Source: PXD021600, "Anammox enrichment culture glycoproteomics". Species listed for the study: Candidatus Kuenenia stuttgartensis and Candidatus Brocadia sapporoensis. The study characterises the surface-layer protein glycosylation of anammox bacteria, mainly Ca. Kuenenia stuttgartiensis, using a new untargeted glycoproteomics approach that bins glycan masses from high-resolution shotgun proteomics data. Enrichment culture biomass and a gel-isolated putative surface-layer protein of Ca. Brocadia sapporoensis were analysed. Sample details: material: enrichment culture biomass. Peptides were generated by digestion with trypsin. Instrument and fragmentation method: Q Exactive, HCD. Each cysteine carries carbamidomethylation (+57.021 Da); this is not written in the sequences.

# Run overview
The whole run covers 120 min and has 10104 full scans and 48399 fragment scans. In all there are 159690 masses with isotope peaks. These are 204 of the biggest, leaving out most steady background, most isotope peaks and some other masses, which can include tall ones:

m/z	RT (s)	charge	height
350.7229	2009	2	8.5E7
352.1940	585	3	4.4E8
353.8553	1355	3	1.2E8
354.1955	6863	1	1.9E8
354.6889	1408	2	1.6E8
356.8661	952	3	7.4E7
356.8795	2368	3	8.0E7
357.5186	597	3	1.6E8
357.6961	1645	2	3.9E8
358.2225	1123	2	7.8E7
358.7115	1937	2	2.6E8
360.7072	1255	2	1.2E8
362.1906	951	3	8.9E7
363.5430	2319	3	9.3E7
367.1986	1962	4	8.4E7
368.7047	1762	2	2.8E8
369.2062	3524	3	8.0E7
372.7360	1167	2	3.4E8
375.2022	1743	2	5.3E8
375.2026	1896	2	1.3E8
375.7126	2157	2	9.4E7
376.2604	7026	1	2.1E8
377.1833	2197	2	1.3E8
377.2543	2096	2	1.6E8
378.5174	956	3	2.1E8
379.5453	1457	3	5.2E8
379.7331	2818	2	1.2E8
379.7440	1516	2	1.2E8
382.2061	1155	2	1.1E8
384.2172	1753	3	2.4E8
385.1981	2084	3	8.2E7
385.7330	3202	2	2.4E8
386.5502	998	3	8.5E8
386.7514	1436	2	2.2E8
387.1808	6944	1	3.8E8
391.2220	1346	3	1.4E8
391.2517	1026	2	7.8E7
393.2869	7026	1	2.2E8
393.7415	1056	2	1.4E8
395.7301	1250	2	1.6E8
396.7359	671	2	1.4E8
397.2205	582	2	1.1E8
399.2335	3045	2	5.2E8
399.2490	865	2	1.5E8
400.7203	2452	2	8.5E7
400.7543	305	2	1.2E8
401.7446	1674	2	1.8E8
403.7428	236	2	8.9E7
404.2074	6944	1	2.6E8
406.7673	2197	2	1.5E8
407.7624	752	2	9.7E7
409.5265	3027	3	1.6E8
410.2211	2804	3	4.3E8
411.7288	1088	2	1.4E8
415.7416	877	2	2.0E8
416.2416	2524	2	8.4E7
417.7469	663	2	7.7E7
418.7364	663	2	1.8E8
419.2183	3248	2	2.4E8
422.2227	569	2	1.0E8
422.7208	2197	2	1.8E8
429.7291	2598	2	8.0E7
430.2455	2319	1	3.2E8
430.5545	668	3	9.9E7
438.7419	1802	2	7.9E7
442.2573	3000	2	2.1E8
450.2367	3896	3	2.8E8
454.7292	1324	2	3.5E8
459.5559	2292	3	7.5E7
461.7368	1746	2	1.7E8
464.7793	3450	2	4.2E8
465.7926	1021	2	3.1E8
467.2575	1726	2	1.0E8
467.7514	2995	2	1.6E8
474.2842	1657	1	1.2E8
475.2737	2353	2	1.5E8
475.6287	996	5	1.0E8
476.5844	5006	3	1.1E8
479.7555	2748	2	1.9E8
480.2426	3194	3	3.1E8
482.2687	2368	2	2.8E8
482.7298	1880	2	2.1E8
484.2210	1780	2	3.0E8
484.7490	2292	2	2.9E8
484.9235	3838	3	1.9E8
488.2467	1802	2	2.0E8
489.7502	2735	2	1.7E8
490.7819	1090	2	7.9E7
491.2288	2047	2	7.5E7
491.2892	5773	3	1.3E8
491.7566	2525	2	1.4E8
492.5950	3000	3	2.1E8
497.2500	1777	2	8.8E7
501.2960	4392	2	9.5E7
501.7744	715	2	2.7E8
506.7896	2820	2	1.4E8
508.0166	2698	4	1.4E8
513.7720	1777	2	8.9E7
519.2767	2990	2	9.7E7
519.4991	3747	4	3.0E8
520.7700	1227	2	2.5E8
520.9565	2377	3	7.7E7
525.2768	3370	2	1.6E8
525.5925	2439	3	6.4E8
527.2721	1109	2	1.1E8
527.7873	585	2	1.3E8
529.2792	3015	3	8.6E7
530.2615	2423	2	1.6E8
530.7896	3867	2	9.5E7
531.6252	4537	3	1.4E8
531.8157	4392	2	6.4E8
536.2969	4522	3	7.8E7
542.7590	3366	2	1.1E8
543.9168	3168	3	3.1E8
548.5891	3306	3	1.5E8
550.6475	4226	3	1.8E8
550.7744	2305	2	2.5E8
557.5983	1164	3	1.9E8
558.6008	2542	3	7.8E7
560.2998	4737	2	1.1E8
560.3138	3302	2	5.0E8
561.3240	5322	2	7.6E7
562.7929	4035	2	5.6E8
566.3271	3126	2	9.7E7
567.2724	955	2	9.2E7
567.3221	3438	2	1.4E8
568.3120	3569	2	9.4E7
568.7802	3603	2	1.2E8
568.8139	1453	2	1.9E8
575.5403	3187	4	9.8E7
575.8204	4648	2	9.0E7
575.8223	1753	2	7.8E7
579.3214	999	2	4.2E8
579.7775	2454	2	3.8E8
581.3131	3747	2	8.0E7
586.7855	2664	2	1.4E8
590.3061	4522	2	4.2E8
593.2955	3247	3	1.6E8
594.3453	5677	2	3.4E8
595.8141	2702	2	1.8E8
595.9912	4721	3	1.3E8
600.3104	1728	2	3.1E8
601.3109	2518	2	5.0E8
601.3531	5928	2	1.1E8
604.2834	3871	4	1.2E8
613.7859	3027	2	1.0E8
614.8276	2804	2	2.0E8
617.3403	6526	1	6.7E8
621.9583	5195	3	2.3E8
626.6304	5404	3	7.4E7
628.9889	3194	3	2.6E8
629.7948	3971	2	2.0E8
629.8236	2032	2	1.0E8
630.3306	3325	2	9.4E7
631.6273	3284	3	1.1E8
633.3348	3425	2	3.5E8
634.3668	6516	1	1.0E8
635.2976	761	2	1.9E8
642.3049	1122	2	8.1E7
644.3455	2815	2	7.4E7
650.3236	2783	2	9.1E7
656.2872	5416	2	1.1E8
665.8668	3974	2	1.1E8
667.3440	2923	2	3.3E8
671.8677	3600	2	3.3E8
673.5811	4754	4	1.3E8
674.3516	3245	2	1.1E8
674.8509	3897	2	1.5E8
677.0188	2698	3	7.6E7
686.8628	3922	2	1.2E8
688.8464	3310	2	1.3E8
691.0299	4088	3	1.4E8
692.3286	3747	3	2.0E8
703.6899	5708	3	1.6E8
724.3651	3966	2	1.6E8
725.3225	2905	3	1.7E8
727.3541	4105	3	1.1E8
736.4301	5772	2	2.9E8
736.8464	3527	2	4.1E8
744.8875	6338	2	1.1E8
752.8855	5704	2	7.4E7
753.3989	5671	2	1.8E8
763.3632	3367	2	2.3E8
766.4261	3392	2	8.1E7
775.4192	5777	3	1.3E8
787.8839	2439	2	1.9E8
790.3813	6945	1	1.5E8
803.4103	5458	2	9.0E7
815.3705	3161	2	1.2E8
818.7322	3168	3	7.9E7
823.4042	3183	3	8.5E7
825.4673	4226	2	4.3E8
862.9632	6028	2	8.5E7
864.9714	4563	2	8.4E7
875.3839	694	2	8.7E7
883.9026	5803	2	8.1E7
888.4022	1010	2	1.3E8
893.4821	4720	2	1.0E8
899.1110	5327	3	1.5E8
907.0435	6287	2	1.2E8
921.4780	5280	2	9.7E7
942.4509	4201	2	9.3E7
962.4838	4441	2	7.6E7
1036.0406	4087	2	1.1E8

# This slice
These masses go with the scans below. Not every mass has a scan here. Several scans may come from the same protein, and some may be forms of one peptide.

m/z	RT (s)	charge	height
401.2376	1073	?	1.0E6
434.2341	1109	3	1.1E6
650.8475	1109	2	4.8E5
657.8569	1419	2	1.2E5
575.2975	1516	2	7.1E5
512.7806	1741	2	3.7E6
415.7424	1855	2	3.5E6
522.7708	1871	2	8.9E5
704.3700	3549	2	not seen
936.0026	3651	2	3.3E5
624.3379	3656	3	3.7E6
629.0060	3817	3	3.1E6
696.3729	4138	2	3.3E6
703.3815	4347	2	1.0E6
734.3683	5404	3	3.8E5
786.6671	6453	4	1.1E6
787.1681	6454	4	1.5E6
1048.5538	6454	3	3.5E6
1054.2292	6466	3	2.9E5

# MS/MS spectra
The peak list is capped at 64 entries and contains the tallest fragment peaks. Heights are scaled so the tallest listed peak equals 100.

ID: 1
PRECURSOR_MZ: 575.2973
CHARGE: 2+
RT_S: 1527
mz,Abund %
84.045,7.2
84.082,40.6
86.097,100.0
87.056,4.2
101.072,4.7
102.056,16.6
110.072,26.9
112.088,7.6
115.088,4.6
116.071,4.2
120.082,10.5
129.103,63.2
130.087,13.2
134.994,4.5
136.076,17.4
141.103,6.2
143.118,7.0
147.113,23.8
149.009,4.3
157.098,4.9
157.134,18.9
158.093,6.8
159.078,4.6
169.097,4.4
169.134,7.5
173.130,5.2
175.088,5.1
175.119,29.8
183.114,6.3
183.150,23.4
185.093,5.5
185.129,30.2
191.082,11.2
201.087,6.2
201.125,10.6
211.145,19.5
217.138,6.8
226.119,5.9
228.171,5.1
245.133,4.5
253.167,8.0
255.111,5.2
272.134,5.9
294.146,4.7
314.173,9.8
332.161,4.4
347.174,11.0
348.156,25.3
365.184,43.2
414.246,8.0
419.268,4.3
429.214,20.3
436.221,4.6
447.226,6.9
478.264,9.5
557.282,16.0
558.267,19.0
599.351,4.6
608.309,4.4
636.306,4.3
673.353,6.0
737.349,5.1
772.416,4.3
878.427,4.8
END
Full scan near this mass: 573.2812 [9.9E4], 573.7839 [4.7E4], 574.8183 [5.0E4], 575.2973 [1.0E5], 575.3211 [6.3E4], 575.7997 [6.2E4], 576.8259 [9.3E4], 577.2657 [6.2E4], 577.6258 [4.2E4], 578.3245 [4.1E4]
Sequence: LAEVETAAAM[Oxidation]K (secure)
Source protein: ATP synthase subunit b (atpF, A0A2C9CAF7, Kuenenia stuttgartiensis)
Interpreted peaks:
147.113,y1
294.146,y2
365.184,y3
436.221,y4
608.309,y6
737.349,y7
185.129,b2
314.173,b3
129.103,y1-H2O
130.087,y1-NH3
347.174,y3-H2O
348.156,y3-NH3
673.353,y7-CH4SO
772.416,y8-CH4SO
157.134,a2
84.045,immonium E-H2O
84.082,immonium K-NH3
86.097,immonium L/I
102.056,immonium E

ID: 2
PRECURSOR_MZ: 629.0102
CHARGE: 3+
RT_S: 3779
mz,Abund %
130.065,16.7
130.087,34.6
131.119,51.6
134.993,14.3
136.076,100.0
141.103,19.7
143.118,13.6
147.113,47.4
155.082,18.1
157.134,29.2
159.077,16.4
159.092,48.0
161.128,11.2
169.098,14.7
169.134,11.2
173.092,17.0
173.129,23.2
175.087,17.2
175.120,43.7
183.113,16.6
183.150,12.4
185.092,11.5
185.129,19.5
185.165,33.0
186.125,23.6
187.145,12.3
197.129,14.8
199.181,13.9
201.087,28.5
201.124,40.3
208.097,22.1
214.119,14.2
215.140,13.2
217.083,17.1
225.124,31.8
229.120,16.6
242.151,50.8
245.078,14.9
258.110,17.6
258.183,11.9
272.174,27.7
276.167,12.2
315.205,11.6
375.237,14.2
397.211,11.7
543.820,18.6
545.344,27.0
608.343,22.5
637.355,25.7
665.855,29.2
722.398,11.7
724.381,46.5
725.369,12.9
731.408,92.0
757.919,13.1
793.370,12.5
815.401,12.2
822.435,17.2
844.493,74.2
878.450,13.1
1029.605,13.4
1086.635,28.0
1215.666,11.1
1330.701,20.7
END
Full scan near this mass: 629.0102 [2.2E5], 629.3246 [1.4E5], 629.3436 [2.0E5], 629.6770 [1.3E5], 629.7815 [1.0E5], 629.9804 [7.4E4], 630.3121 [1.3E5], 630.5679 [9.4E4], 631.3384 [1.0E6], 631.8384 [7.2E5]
Sequence: IQEAIDEGGKLGEGIVSR[Methyl] (uncertain)
Source protein: ATP synthase subunit b (atpF, A0A2C9CAF7, Kuenenia stuttgartiensis), if the peptide is right
Interpreted peaks:
276.167,y2
375.237,y3
545.344,y5
731.408,y7
844.493,y8
1029.605,y10
1086.635,y11
543.820,y11++
1215.666,y12
608.343,y12++
1330.701,y13
665.855,y13++
722.398,y14++
757.919,y15++
822.435,y16++
242.151,b2
225.124,b2-NH3

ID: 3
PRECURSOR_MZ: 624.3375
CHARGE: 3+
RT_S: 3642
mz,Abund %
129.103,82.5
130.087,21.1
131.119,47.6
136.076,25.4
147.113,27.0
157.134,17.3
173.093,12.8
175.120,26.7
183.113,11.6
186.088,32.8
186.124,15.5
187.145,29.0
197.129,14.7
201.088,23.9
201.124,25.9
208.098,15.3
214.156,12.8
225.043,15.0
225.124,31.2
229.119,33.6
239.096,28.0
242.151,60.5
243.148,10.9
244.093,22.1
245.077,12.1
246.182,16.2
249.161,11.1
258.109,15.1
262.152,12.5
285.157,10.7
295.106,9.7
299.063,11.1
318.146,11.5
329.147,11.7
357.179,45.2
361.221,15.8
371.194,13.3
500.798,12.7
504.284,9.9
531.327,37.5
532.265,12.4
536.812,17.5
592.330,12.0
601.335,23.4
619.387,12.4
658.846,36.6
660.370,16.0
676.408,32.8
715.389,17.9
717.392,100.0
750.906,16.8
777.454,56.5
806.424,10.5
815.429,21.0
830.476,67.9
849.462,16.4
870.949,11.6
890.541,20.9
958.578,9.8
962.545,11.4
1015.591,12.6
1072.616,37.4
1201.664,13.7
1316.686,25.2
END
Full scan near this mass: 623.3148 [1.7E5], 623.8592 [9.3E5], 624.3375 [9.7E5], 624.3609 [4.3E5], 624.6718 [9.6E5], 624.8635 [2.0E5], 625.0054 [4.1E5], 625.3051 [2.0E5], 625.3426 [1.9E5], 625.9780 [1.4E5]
Sequence: IQEAIDEGGKLGEGIVSR (secure)
Source protein: ATP synthase subunit b (atpF, A0A2C9CAF7, Kuenenia stuttgartiensis)
Interpreted peaks:
175.120,y1
262.152,y2
361.221,y3
531.327,y5
660.370,y6
717.392,y7
830.476,y8
958.578,y9
1015.591,y10
1072.616,y11
536.812,y11++
1201.664,y12
601.335,y12++
1316.686,y13
658.846,y13++
715.389,y14++
750.906,y15++
815.429,y16++
242.151,b2
371.194,b3
592.330,y12-H2O++
806.424,y16-H2O++
870.949,y17-NH3++
225.124,b2-NH3
214.156,a2
173.093,internal EA-CO
186.124,internal GK
201.088,internal EA
201.124,internal ID-CO
229.119,internal ID
243.148,internal GGK
244.093,internal EGG
245.077,internal DE
258.109,internal QE
329.147,internal QEA
357.179,internal LGEG

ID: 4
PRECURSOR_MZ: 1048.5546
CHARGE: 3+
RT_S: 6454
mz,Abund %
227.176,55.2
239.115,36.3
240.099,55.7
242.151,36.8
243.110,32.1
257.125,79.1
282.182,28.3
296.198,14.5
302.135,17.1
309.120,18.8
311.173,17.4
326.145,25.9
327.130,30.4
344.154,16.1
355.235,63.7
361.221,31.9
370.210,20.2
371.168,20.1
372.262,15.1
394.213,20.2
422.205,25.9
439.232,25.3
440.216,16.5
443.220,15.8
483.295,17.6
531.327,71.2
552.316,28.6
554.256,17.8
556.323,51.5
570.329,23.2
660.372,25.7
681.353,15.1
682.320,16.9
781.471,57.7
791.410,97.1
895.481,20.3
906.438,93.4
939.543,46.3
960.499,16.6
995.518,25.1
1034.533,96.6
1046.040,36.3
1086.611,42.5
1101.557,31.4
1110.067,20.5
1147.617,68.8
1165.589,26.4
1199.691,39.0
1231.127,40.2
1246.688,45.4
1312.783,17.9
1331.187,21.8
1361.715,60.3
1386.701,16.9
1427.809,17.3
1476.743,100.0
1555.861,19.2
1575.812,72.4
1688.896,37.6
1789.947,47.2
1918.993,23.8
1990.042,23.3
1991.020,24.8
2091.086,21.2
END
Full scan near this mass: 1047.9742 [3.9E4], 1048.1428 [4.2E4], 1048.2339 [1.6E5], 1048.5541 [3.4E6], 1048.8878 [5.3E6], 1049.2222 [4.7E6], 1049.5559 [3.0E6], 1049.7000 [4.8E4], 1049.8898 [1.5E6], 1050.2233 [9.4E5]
Sequence: IIQQSINQQTAETLVDDVIKDMEGLSVR (secure)
Source protein: ATP synthase subunit b (atpF, A0A2C9CAF7, Kuenenia stuttgartiensis)
Interpreted peaks:
361.221,y3
531.327,y5
660.372,y6
791.410,y7
906.438,y8
1034.533,y9
1147.617,y10
1246.688,y11
1361.715,y12
1476.743,y13
1575.812,y14
1688.896,y15
1789.947,y16
895.481,y16++
1918.993,y17
1990.042,y18
995.518,y18++
2091.086,y19
1046.040,y19++
1110.067,y20++
1231.127,y22++
1331.187,y24++
227.176,b2
355.235,b3
483.295,b4
570.329,b5
1101.557,y20-NH3++
1165.589,y21-NH3++
1386.701,y25-NH3++
552.316,b5-H2O
242.151,internal IQ
243.110,internal NQ
257.125,internal QQ
302.135,internal TAE
370.210,internal IQQ
371.168,internal NQQ

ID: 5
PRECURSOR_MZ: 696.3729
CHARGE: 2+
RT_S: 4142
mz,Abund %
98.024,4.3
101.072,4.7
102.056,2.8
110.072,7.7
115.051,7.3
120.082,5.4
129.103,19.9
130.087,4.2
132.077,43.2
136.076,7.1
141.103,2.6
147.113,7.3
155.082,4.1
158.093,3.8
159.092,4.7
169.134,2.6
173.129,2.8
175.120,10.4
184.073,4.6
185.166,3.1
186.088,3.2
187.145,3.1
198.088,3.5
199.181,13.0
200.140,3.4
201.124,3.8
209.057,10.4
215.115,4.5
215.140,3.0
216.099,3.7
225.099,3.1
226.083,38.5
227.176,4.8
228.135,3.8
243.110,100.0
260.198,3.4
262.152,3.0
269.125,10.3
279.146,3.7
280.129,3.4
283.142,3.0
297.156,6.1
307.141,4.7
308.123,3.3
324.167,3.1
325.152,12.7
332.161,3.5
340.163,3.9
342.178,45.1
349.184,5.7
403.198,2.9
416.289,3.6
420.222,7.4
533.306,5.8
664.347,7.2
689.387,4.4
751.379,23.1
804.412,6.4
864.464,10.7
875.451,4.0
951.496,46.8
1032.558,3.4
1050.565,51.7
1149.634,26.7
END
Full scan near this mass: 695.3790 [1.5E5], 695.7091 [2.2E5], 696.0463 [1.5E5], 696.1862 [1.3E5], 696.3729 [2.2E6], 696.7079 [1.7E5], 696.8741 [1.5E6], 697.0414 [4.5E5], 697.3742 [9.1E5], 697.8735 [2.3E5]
Sequence: NQVVSLSMLASSR (secure)
Source protein: ATP synthase subunit b (atpF, A0A2C9CAF7, Kuenenia stuttgartiensis)
Interpreted peaks:
175.120,y1
262.152,y2
349.184,y3
420.222,y4
533.306,y5
664.347,y6
751.379,y7
864.464,y8
951.496,y9
1050.565,y10
1149.634,y11
243.110,b2
342.178,b3
158.093,y1-NH3
332.161,y3-NH3
403.198,y4-NH3
1032.558,y10-H2O
225.099,b2-H2O
226.083,b2-NH3
324.167,b3-H2O
325.152,b3-NH3
215.115,a2
173.129,internal SL-CO
200.140,internal QV-CO
201.124,internal SL
228.135,internal QV
101.072,immonium Q

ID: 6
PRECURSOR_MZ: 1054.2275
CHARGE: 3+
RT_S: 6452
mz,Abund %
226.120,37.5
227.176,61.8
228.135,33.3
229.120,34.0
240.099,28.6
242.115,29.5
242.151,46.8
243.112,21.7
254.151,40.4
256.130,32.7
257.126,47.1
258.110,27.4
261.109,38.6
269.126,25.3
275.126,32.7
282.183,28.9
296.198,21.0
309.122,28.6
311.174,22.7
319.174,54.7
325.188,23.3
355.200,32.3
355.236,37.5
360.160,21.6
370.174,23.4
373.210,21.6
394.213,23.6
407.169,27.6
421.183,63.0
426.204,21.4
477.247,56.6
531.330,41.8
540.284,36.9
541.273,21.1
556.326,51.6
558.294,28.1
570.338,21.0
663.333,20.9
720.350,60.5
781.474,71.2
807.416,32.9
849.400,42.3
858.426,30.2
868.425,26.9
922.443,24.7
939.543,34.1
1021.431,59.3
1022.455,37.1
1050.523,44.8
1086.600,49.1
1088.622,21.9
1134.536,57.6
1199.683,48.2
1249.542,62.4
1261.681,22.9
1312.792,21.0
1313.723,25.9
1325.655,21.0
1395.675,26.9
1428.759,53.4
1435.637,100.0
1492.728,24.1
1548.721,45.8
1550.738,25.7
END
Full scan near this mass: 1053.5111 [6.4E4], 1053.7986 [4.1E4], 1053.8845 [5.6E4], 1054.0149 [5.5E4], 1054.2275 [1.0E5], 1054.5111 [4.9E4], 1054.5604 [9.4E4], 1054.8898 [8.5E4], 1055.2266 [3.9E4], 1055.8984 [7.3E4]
Sequence: IIQQSINQQTAETLVDDVIKDM[Oxidation]EGLSVR via the M+1 peak (favoured); alternatively IIQQSIN[Deamidated]QQTAETLVDDVIKDM[Oxidation]EGLSVR (outside chance)
Deamidation and a 13C precursor both add about 1 Da.
Source protein: ATP synthase subunit b (atpF, A0A2C9CAF7, Kuenenia stuttgartiensis)
Interpreted peaks, assuming the first:
531.330,y5
807.416,y7
922.443,y8
1050.523,y9
1492.728,y13
227.176,b2
355.236,b3

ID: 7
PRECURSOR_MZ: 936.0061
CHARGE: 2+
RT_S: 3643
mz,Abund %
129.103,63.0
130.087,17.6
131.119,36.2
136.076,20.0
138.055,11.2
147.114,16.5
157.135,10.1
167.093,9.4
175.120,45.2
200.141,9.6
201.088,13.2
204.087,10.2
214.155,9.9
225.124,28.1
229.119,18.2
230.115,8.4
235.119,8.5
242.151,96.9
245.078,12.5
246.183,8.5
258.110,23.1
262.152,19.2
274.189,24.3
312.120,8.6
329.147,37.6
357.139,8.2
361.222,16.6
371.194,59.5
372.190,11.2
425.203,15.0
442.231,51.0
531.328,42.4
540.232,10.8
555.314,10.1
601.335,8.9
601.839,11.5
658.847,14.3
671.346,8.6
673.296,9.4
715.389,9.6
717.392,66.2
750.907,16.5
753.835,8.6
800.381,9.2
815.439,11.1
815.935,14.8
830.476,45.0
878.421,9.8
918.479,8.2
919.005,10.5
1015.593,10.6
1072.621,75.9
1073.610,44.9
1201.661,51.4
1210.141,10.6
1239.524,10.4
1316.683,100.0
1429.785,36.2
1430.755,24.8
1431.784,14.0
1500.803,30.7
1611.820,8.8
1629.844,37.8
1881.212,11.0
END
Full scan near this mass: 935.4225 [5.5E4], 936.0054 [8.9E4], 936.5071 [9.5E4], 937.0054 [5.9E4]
Same neutral mass as scan 3, at another charge and at about the same time. Recurring here: scan 3's y10, y11, y12, y12++, y13, y13++, y14++ and y15++.
Sequence: IQEAIDEGGKLGEGIVSR (secure)
Source protein: ATP synthase subunit b (atpF, A0A2C9CAF7, Kuenenia stuttgartiensis)
Interpreted peaks:
175.120,y1
262.152,y2
361.222,y3
531.328,y5
717.392,y7
830.476,y8
1015.593,y10
1072.621,y11
1201.661,y12
601.335,y12++
1316.683,y13
658.847,y13++
715.389,y14++
1500.803,y15
750.907,y15++
1629.844,y16
242.151,b2
371.194,b3
442.231,b4
555.314,b5
225.124,b2-NH3
425.203,b4-NH3
214.155,a2
201.088,internal EA
229.119,internal ID
230.115,internal QE-CO
245.078,internal DE
258.110,internal QE
329.147,internal QEA
372.190,internal EGGK
601.839,y12++ isotope

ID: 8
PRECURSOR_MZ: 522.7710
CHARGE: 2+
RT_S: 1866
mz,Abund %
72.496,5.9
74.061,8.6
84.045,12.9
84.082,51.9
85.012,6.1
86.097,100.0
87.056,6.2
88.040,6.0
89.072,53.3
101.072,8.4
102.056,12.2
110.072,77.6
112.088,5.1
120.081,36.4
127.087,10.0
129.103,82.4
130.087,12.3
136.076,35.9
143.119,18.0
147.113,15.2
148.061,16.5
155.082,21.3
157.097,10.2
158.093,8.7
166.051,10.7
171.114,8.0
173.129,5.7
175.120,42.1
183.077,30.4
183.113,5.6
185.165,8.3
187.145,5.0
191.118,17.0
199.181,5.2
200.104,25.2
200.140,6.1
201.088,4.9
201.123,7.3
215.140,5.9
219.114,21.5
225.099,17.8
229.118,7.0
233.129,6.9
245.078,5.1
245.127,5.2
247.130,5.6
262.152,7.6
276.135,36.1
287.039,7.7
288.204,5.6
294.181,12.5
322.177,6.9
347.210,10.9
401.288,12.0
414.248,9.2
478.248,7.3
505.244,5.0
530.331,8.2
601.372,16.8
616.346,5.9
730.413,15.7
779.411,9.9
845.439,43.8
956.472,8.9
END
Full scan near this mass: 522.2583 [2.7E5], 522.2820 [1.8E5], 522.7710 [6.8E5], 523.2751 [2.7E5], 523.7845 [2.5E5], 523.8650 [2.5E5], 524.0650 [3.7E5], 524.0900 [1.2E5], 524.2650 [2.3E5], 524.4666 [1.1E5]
Sequence: AQDEAELIR (secure)
Source protein: ATP synthase subunit b (atpF, A0A2C9CAF7, Kuenenia stuttgartiensis)
Interpreted peaks:
175.120,y1
288.204,y2
401.288,y3
530.331,y4
601.372,y5
730.413,y6
845.439,y7
200.104,b2
158.093,y1-NH3
956.472,y8-NH3
478.248,y8-H2O++
183.077,b2-NH3
84.045,immonium E-H2O
86.097,immonium L/I
88.040,immonium D
101.072,immonium Q
102.056,immonium E
112.088,immonium R-NH3

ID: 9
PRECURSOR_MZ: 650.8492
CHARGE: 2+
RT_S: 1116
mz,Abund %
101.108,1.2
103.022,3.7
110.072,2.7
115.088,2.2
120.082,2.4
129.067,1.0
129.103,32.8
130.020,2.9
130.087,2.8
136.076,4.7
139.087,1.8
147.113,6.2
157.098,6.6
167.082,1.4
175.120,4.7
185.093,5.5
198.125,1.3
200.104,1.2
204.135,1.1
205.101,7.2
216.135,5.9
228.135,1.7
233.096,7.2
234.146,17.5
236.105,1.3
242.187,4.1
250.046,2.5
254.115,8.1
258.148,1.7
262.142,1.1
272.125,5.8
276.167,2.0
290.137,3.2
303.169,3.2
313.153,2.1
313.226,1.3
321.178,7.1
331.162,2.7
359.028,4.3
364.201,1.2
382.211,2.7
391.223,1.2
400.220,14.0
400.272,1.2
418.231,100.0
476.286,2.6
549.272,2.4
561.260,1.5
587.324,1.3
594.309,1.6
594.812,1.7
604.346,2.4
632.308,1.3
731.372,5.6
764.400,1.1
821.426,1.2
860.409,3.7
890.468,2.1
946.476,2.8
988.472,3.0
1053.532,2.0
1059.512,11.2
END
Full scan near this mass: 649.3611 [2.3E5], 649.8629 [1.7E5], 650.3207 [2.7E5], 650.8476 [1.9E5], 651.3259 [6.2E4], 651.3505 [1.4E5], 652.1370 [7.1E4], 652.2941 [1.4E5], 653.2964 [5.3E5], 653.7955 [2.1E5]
Sequence: LKAQEGIEQER (probable)
Source protein: ATP synthase subunit b (atpF, A0A2C9CAF7, Kuenenia stuttgartiensis)
Interpreted peaks:
175.120,y1
561.260,y4
731.372,y6
860.409,y7
988.472,y8
1059.512,y9
594.309,y10++
242.187,b2
313.226,b3
101.108,immonium K
594.812,y10++ isotope

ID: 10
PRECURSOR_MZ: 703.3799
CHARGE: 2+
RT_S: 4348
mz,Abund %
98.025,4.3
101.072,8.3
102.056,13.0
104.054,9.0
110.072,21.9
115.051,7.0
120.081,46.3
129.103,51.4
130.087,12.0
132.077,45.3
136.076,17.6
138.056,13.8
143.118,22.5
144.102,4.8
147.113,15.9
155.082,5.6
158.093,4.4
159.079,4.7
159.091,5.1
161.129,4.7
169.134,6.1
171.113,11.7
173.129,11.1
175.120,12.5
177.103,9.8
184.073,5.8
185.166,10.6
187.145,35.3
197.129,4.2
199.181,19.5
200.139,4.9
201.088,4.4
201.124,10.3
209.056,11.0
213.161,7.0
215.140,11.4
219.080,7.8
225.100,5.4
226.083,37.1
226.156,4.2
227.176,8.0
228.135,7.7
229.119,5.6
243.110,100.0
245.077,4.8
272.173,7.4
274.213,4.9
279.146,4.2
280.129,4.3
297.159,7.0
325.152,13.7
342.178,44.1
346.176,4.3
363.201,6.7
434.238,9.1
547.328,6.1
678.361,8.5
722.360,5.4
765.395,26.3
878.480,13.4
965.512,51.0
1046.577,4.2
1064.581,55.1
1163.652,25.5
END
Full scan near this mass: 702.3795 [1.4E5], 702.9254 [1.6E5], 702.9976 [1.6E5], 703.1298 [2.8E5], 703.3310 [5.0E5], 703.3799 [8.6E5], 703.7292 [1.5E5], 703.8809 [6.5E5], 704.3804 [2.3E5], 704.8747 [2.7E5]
Sequence: not identified

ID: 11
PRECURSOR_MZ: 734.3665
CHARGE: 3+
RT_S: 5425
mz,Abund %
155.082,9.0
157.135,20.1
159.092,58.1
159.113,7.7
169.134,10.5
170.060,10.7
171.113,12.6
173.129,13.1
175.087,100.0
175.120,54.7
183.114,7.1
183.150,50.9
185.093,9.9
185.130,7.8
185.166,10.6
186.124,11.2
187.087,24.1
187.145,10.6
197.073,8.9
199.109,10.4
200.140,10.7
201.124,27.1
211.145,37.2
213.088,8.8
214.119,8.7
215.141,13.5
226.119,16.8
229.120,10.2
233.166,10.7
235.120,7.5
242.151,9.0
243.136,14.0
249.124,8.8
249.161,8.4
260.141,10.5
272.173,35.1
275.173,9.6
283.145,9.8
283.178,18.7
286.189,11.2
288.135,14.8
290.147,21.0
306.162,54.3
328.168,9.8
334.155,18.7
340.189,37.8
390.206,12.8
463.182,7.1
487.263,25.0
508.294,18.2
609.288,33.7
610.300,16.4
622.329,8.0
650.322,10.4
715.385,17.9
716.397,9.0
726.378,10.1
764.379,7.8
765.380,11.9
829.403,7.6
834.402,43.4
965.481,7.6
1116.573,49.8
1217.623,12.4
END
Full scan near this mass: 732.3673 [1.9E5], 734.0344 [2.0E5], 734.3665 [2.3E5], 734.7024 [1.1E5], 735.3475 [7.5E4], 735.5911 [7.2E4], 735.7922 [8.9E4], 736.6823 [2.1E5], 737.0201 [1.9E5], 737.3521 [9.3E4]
Sequence: unidentified

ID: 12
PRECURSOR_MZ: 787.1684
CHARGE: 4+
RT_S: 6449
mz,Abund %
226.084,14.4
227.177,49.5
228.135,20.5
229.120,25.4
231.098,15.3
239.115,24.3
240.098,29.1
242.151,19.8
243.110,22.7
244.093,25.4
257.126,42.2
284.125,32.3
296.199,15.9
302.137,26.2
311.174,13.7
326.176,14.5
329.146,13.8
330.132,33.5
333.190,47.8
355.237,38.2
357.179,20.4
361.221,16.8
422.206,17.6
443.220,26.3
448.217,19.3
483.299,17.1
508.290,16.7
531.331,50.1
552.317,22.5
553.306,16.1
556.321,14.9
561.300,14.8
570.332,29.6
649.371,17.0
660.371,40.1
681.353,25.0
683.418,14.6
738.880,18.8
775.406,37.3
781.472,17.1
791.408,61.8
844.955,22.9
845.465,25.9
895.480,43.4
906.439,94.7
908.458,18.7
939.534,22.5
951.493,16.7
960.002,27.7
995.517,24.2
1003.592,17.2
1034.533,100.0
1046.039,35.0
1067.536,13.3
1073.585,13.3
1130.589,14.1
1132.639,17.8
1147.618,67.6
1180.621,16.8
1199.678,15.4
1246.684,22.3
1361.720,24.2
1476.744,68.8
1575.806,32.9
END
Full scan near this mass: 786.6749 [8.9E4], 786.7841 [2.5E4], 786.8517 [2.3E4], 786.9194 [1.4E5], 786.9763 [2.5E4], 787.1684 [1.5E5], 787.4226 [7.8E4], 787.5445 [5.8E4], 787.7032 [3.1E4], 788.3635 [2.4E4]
Sequence: IIQQSINQQTAETLVDDVIKDMEGLSVR via the M+2 peak (probable)
Source protein: ATP synthase subunit b (atpF, A0A2C9CAF7, Kuenenia stuttgartiensis)
Interpreted peaks:
361.221,y3
531.331,y5
660.371,y6
791.408,y7
906.439,y8
1034.533,y9
1147.618,y10
1246.684,y11
1361.720,y12
681.353,y12++
1476.744,y13
738.880,y13++
1575.806,y14
844.955,y15++
895.480,y16++
960.002,y17++
995.517,y18++
1046.039,y19++
227.177,b2
355.237,b3
483.299,b4
570.332,b5
683.418,b6
1130.589,y10-NH3
951.493,y17-NH3++
552.317,b5-H2O
553.306,b5-NH3
228.135,internal IN
231.098,internal ET
242.151,internal IQ
243.110,internal NQ
257.126,internal QQ
284.125,internal TAE-H2O
302.137,internal TAE
330.132,internal VDD

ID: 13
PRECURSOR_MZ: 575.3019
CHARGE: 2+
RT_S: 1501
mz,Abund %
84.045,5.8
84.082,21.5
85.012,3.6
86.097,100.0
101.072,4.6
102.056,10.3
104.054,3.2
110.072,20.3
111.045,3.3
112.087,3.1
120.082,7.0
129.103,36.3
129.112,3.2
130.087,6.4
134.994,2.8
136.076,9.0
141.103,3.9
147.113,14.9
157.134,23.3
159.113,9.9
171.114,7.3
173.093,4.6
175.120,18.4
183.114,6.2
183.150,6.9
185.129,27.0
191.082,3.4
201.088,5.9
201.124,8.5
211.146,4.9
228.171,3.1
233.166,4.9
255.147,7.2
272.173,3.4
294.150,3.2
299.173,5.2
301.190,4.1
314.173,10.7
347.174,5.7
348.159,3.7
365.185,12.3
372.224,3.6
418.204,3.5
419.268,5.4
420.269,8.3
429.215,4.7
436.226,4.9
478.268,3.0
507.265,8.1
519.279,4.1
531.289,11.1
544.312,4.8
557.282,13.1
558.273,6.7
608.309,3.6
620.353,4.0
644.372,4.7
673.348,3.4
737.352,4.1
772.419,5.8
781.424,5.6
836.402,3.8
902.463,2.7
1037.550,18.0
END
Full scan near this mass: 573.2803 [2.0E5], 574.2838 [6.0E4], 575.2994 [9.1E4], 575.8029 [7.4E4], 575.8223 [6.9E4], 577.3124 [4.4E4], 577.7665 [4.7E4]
Same precursor as scan 1 and at about the same time. Shared peaks include that scan's b2, b3, y1, y2, y3, y4, y6 and y7.
Sequence: LAEVETAAAM[Oxidation]K (probable)
Source protein: ATP synthase subunit b (atpF, A0A2C9CAF7, Kuenenia stuttgartiensis)
Interpreted peaks:
147.113,y1
294.150,y2
365.185,y3
436.226,y4
507.265,y5
608.309,y6
737.352,y7
185.129,b2
314.173,b3
129.103,y1-H2O
130.087,y1-NH3
301.190,y3-CH4SO
347.174,y3-H2O
348.159,y3-NH3
372.224,y4-CH4SO
544.312,y6-CH4SO
772.419,y8-CH4SO
157.134,a2
84.045,immonium E-H2O
84.082,immonium K-NH3
86.097,immonium L/I
102.056,immonium E
104.054,immonium M

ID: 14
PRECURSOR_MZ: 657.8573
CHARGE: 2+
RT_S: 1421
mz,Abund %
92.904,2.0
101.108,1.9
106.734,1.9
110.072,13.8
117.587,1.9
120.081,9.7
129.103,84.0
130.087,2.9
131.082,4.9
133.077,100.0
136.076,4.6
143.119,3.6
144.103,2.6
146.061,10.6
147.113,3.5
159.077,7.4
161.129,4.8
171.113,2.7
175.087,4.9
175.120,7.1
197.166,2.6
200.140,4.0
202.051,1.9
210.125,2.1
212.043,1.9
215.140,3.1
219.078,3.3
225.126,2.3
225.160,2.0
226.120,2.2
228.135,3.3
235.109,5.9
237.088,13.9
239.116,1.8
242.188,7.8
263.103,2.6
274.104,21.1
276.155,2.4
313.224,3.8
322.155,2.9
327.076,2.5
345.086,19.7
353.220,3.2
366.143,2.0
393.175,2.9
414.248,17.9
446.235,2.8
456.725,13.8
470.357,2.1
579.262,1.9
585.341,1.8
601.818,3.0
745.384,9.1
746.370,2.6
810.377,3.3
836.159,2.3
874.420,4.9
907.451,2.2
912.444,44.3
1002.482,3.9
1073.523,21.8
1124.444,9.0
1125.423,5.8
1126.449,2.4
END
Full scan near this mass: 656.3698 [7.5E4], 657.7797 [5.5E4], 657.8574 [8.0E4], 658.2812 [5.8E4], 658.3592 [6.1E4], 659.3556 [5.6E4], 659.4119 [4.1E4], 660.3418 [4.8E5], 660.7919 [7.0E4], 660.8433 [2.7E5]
Sequence: LKAQEGIEQE[Methyl]R (outside chance)
Source protein: ATP synthase subunit b (atpF, A0A2C9CAF7, Kuenenia stuttgartiensis), if the peptide is right
Interpreted peaks:
175.120,y1
446.235,y3
745.384,y6
874.420,y7
1002.482,y8
1073.523,y9
242.188,b2
313.224,b3
225.160,b2-NH3
101.108,immonium K

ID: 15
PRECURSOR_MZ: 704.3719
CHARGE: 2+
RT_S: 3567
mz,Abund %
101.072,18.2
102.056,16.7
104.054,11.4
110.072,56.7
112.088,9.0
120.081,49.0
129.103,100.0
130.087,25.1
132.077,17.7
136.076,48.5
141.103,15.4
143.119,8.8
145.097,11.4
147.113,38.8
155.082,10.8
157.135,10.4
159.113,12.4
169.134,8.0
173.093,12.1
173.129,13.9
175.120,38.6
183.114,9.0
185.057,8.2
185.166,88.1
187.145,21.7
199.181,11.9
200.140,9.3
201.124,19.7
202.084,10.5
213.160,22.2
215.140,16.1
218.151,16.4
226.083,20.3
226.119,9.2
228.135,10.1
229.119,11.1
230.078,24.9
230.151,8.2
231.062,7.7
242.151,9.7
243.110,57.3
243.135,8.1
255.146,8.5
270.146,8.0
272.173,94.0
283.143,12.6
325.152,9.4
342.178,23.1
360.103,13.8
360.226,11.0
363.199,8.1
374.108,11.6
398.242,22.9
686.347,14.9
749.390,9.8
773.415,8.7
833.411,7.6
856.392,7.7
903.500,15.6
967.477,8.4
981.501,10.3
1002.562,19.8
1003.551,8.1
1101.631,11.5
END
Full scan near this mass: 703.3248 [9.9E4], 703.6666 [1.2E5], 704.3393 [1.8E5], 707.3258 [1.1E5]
Against scan 5, the neutral mass is about 16.00 Da heavier. Recurring here: scan 5's b2, b3 and y1. Shifted by that mass: scan 5's y9 to 967.477.
Sequence: NQVVSLSM[Oxidation]LASSR (probable)
Source protein: ATP synthase subunit b (atpF, A0A2C9CAF7, Kuenenia stuttgartiensis)
Interpreted peaks:
175.120,y1
967.477,y9
243.110,b2
342.178,b3
1002.562,y10-CH4SO
1101.631,y11-CH4SO
226.083,b2-NH3
325.152,b3-NH3
101.072,immonium Q
104.054,immonium M
112.088,immonium R-NH3

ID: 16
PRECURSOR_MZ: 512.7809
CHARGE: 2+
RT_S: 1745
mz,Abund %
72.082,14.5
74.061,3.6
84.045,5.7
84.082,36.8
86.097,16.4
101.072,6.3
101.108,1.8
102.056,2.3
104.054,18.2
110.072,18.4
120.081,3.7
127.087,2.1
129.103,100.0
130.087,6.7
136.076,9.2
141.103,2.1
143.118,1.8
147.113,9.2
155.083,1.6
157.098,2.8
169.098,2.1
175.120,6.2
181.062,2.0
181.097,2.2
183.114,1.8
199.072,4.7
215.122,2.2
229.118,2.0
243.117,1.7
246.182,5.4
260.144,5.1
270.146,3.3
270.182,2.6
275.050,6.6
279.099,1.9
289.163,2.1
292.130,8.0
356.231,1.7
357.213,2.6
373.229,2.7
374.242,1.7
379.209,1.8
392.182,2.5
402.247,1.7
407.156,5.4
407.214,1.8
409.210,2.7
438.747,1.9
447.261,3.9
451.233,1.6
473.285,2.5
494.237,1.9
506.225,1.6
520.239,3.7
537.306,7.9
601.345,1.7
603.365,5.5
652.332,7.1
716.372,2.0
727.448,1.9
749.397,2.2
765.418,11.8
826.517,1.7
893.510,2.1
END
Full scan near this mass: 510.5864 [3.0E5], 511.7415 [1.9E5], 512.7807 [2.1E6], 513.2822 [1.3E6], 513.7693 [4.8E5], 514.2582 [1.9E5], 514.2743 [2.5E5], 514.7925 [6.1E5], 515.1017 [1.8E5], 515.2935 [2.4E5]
Sequence: MKIDYQVK (secure)
Source protein: ATP synthase subunit b (atpF, A0A2C9CAF7, Kuenenia stuttgartiensis)
Interpreted peaks:
147.113,y1
246.182,y2
374.242,y3
537.306,y4
652.332,y5
765.418,y6
893.510,y7
447.261,y7++
260.144,b2
373.229,b3
129.103,y1-H2O
130.087,y1-NH3
356.231,y3-H2O
357.213,y3-NH3
438.747,y7-NH3++
243.117,b2-NH3
392.182,internal IDY
407.156,internal DYQ
506.225,internal DYQV
520.239,internal IDYQ
72.082,immonium V
84.045,immonium Q-NH3
84.082,immonium K-NH3
86.097,immonium L/I
101.072,immonium Q
101.108,immonium K
104.054,immonium M
136.076,immonium Y
Apparently also in the isolation window: GVGPDQALGGR, 2+, precursor 513.77. Ions: b2 157.098, y1 175.120, y3 289.163, y4 402.247, y5 473.285, y6 601.345, y7 716.372

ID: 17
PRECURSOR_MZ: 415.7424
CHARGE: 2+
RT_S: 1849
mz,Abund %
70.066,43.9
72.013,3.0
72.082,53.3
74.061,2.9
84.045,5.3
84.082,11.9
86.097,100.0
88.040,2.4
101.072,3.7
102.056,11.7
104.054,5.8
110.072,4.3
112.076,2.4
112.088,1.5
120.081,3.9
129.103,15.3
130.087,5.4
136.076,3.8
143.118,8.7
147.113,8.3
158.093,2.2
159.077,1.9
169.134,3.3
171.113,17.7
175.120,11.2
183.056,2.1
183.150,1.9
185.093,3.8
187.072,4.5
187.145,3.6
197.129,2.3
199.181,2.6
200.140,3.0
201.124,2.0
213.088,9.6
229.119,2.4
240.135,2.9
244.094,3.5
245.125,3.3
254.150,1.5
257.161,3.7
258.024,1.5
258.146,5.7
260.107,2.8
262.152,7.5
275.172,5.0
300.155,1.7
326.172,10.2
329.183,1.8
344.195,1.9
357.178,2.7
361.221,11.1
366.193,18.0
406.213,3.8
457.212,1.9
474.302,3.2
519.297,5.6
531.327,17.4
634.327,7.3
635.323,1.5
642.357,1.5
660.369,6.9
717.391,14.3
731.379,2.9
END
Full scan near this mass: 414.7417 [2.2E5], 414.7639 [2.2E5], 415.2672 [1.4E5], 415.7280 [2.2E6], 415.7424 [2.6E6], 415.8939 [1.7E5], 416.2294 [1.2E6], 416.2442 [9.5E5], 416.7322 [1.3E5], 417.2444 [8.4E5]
Against scan 3, this peptide measures about 1040.52 Da lighter. Shared peaks include that scan's y1, y2, y3, y5, y6 and y7.
Sequence: LGEGIVSR (secure)
Source protein: ATP synthase subunit b (atpF, A0A2C9CAF7, Kuenenia stuttgartiensis)
Interpreted peaks:
175.120,y1
262.152,y2
361.221,y3
474.302,y4
531.327,y5
660.369,y6
717.391,y7
171.113,b2
300.155,b3
357.178,b4
158.093,y1-NH3
245.125,y2-NH3
344.195,y3-NH3
257.161,y5-H2O++
642.357,y6-H2O
143.118,a2
329.183,a4
159.077,internal GE-CO
187.072,internal GE
244.094,internal GEG
72.082,immonium V
84.045,immonium E-H2O
86.097,immonium L/I
102.056,immonium E
112.088,immonium R-NH3
Apparently also in the isolation window: VPDLMQK, 2+, precursor 415.73. Ions: y1 147.113, b2 197.129, y2 275.172, y3 406.213, y4 519.297, y5 634.327, y6 731.379

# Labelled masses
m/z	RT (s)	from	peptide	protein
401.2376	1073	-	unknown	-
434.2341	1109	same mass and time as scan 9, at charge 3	LKAQEGIEQER	atpF
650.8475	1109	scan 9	LKAQEGIEQER	atpF
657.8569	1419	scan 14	LKAQEGIEQE[Methyl]R (only a guess)	atpF, if the peptide is right
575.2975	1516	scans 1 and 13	LAEVETAAAM[Oxidation]K	atpF
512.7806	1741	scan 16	MKIDYQVK	atpF
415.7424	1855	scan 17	LGEGIVSR	atpF
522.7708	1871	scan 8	AQDEAELIR	atpF
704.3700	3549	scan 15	NQVVSLSM[Oxidation]LASSR	atpF
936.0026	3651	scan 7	IQEAIDEGGKLGEGIVSR	atpF
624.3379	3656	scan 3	IQEAIDEGGKLGEGIVSR	atpF
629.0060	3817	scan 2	IQEAIDEGGKLGEGIVSR[Methyl] (uncertain)	atpF, if the peptide is right
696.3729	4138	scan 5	NQVVSLSMLASSR	atpF
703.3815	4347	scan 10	unknown	-
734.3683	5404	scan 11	unknown	-
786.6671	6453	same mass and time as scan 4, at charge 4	IIQQSINQQTAETLVDDVIKDMEGLSVR	atpF
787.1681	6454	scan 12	IIQQSINQQTAETLVDDVIKDMEGLSVR via the M+2 peak	atpF
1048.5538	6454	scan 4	IIQQSINQQTAETLVDDVIKDMEGLSVR	atpF
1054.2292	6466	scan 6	IIQQSINQQTAETLVDDVIKDM[Oxidation]EGLSVR via the M+1 peak (uncertain)	atpF

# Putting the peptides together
- Scans 1, 3, 4, 5, 6, 7, 8, 9, 12, 13, 15, 16 and 17: 8 peptides of ATP synthase subunit b (atpF, A0A2C9CAF7, Kuenenia stuttgartiensis). These scans cover residues 64-120 and 129-169 of its 169 residues. Scans 2 and 14 may belong here too.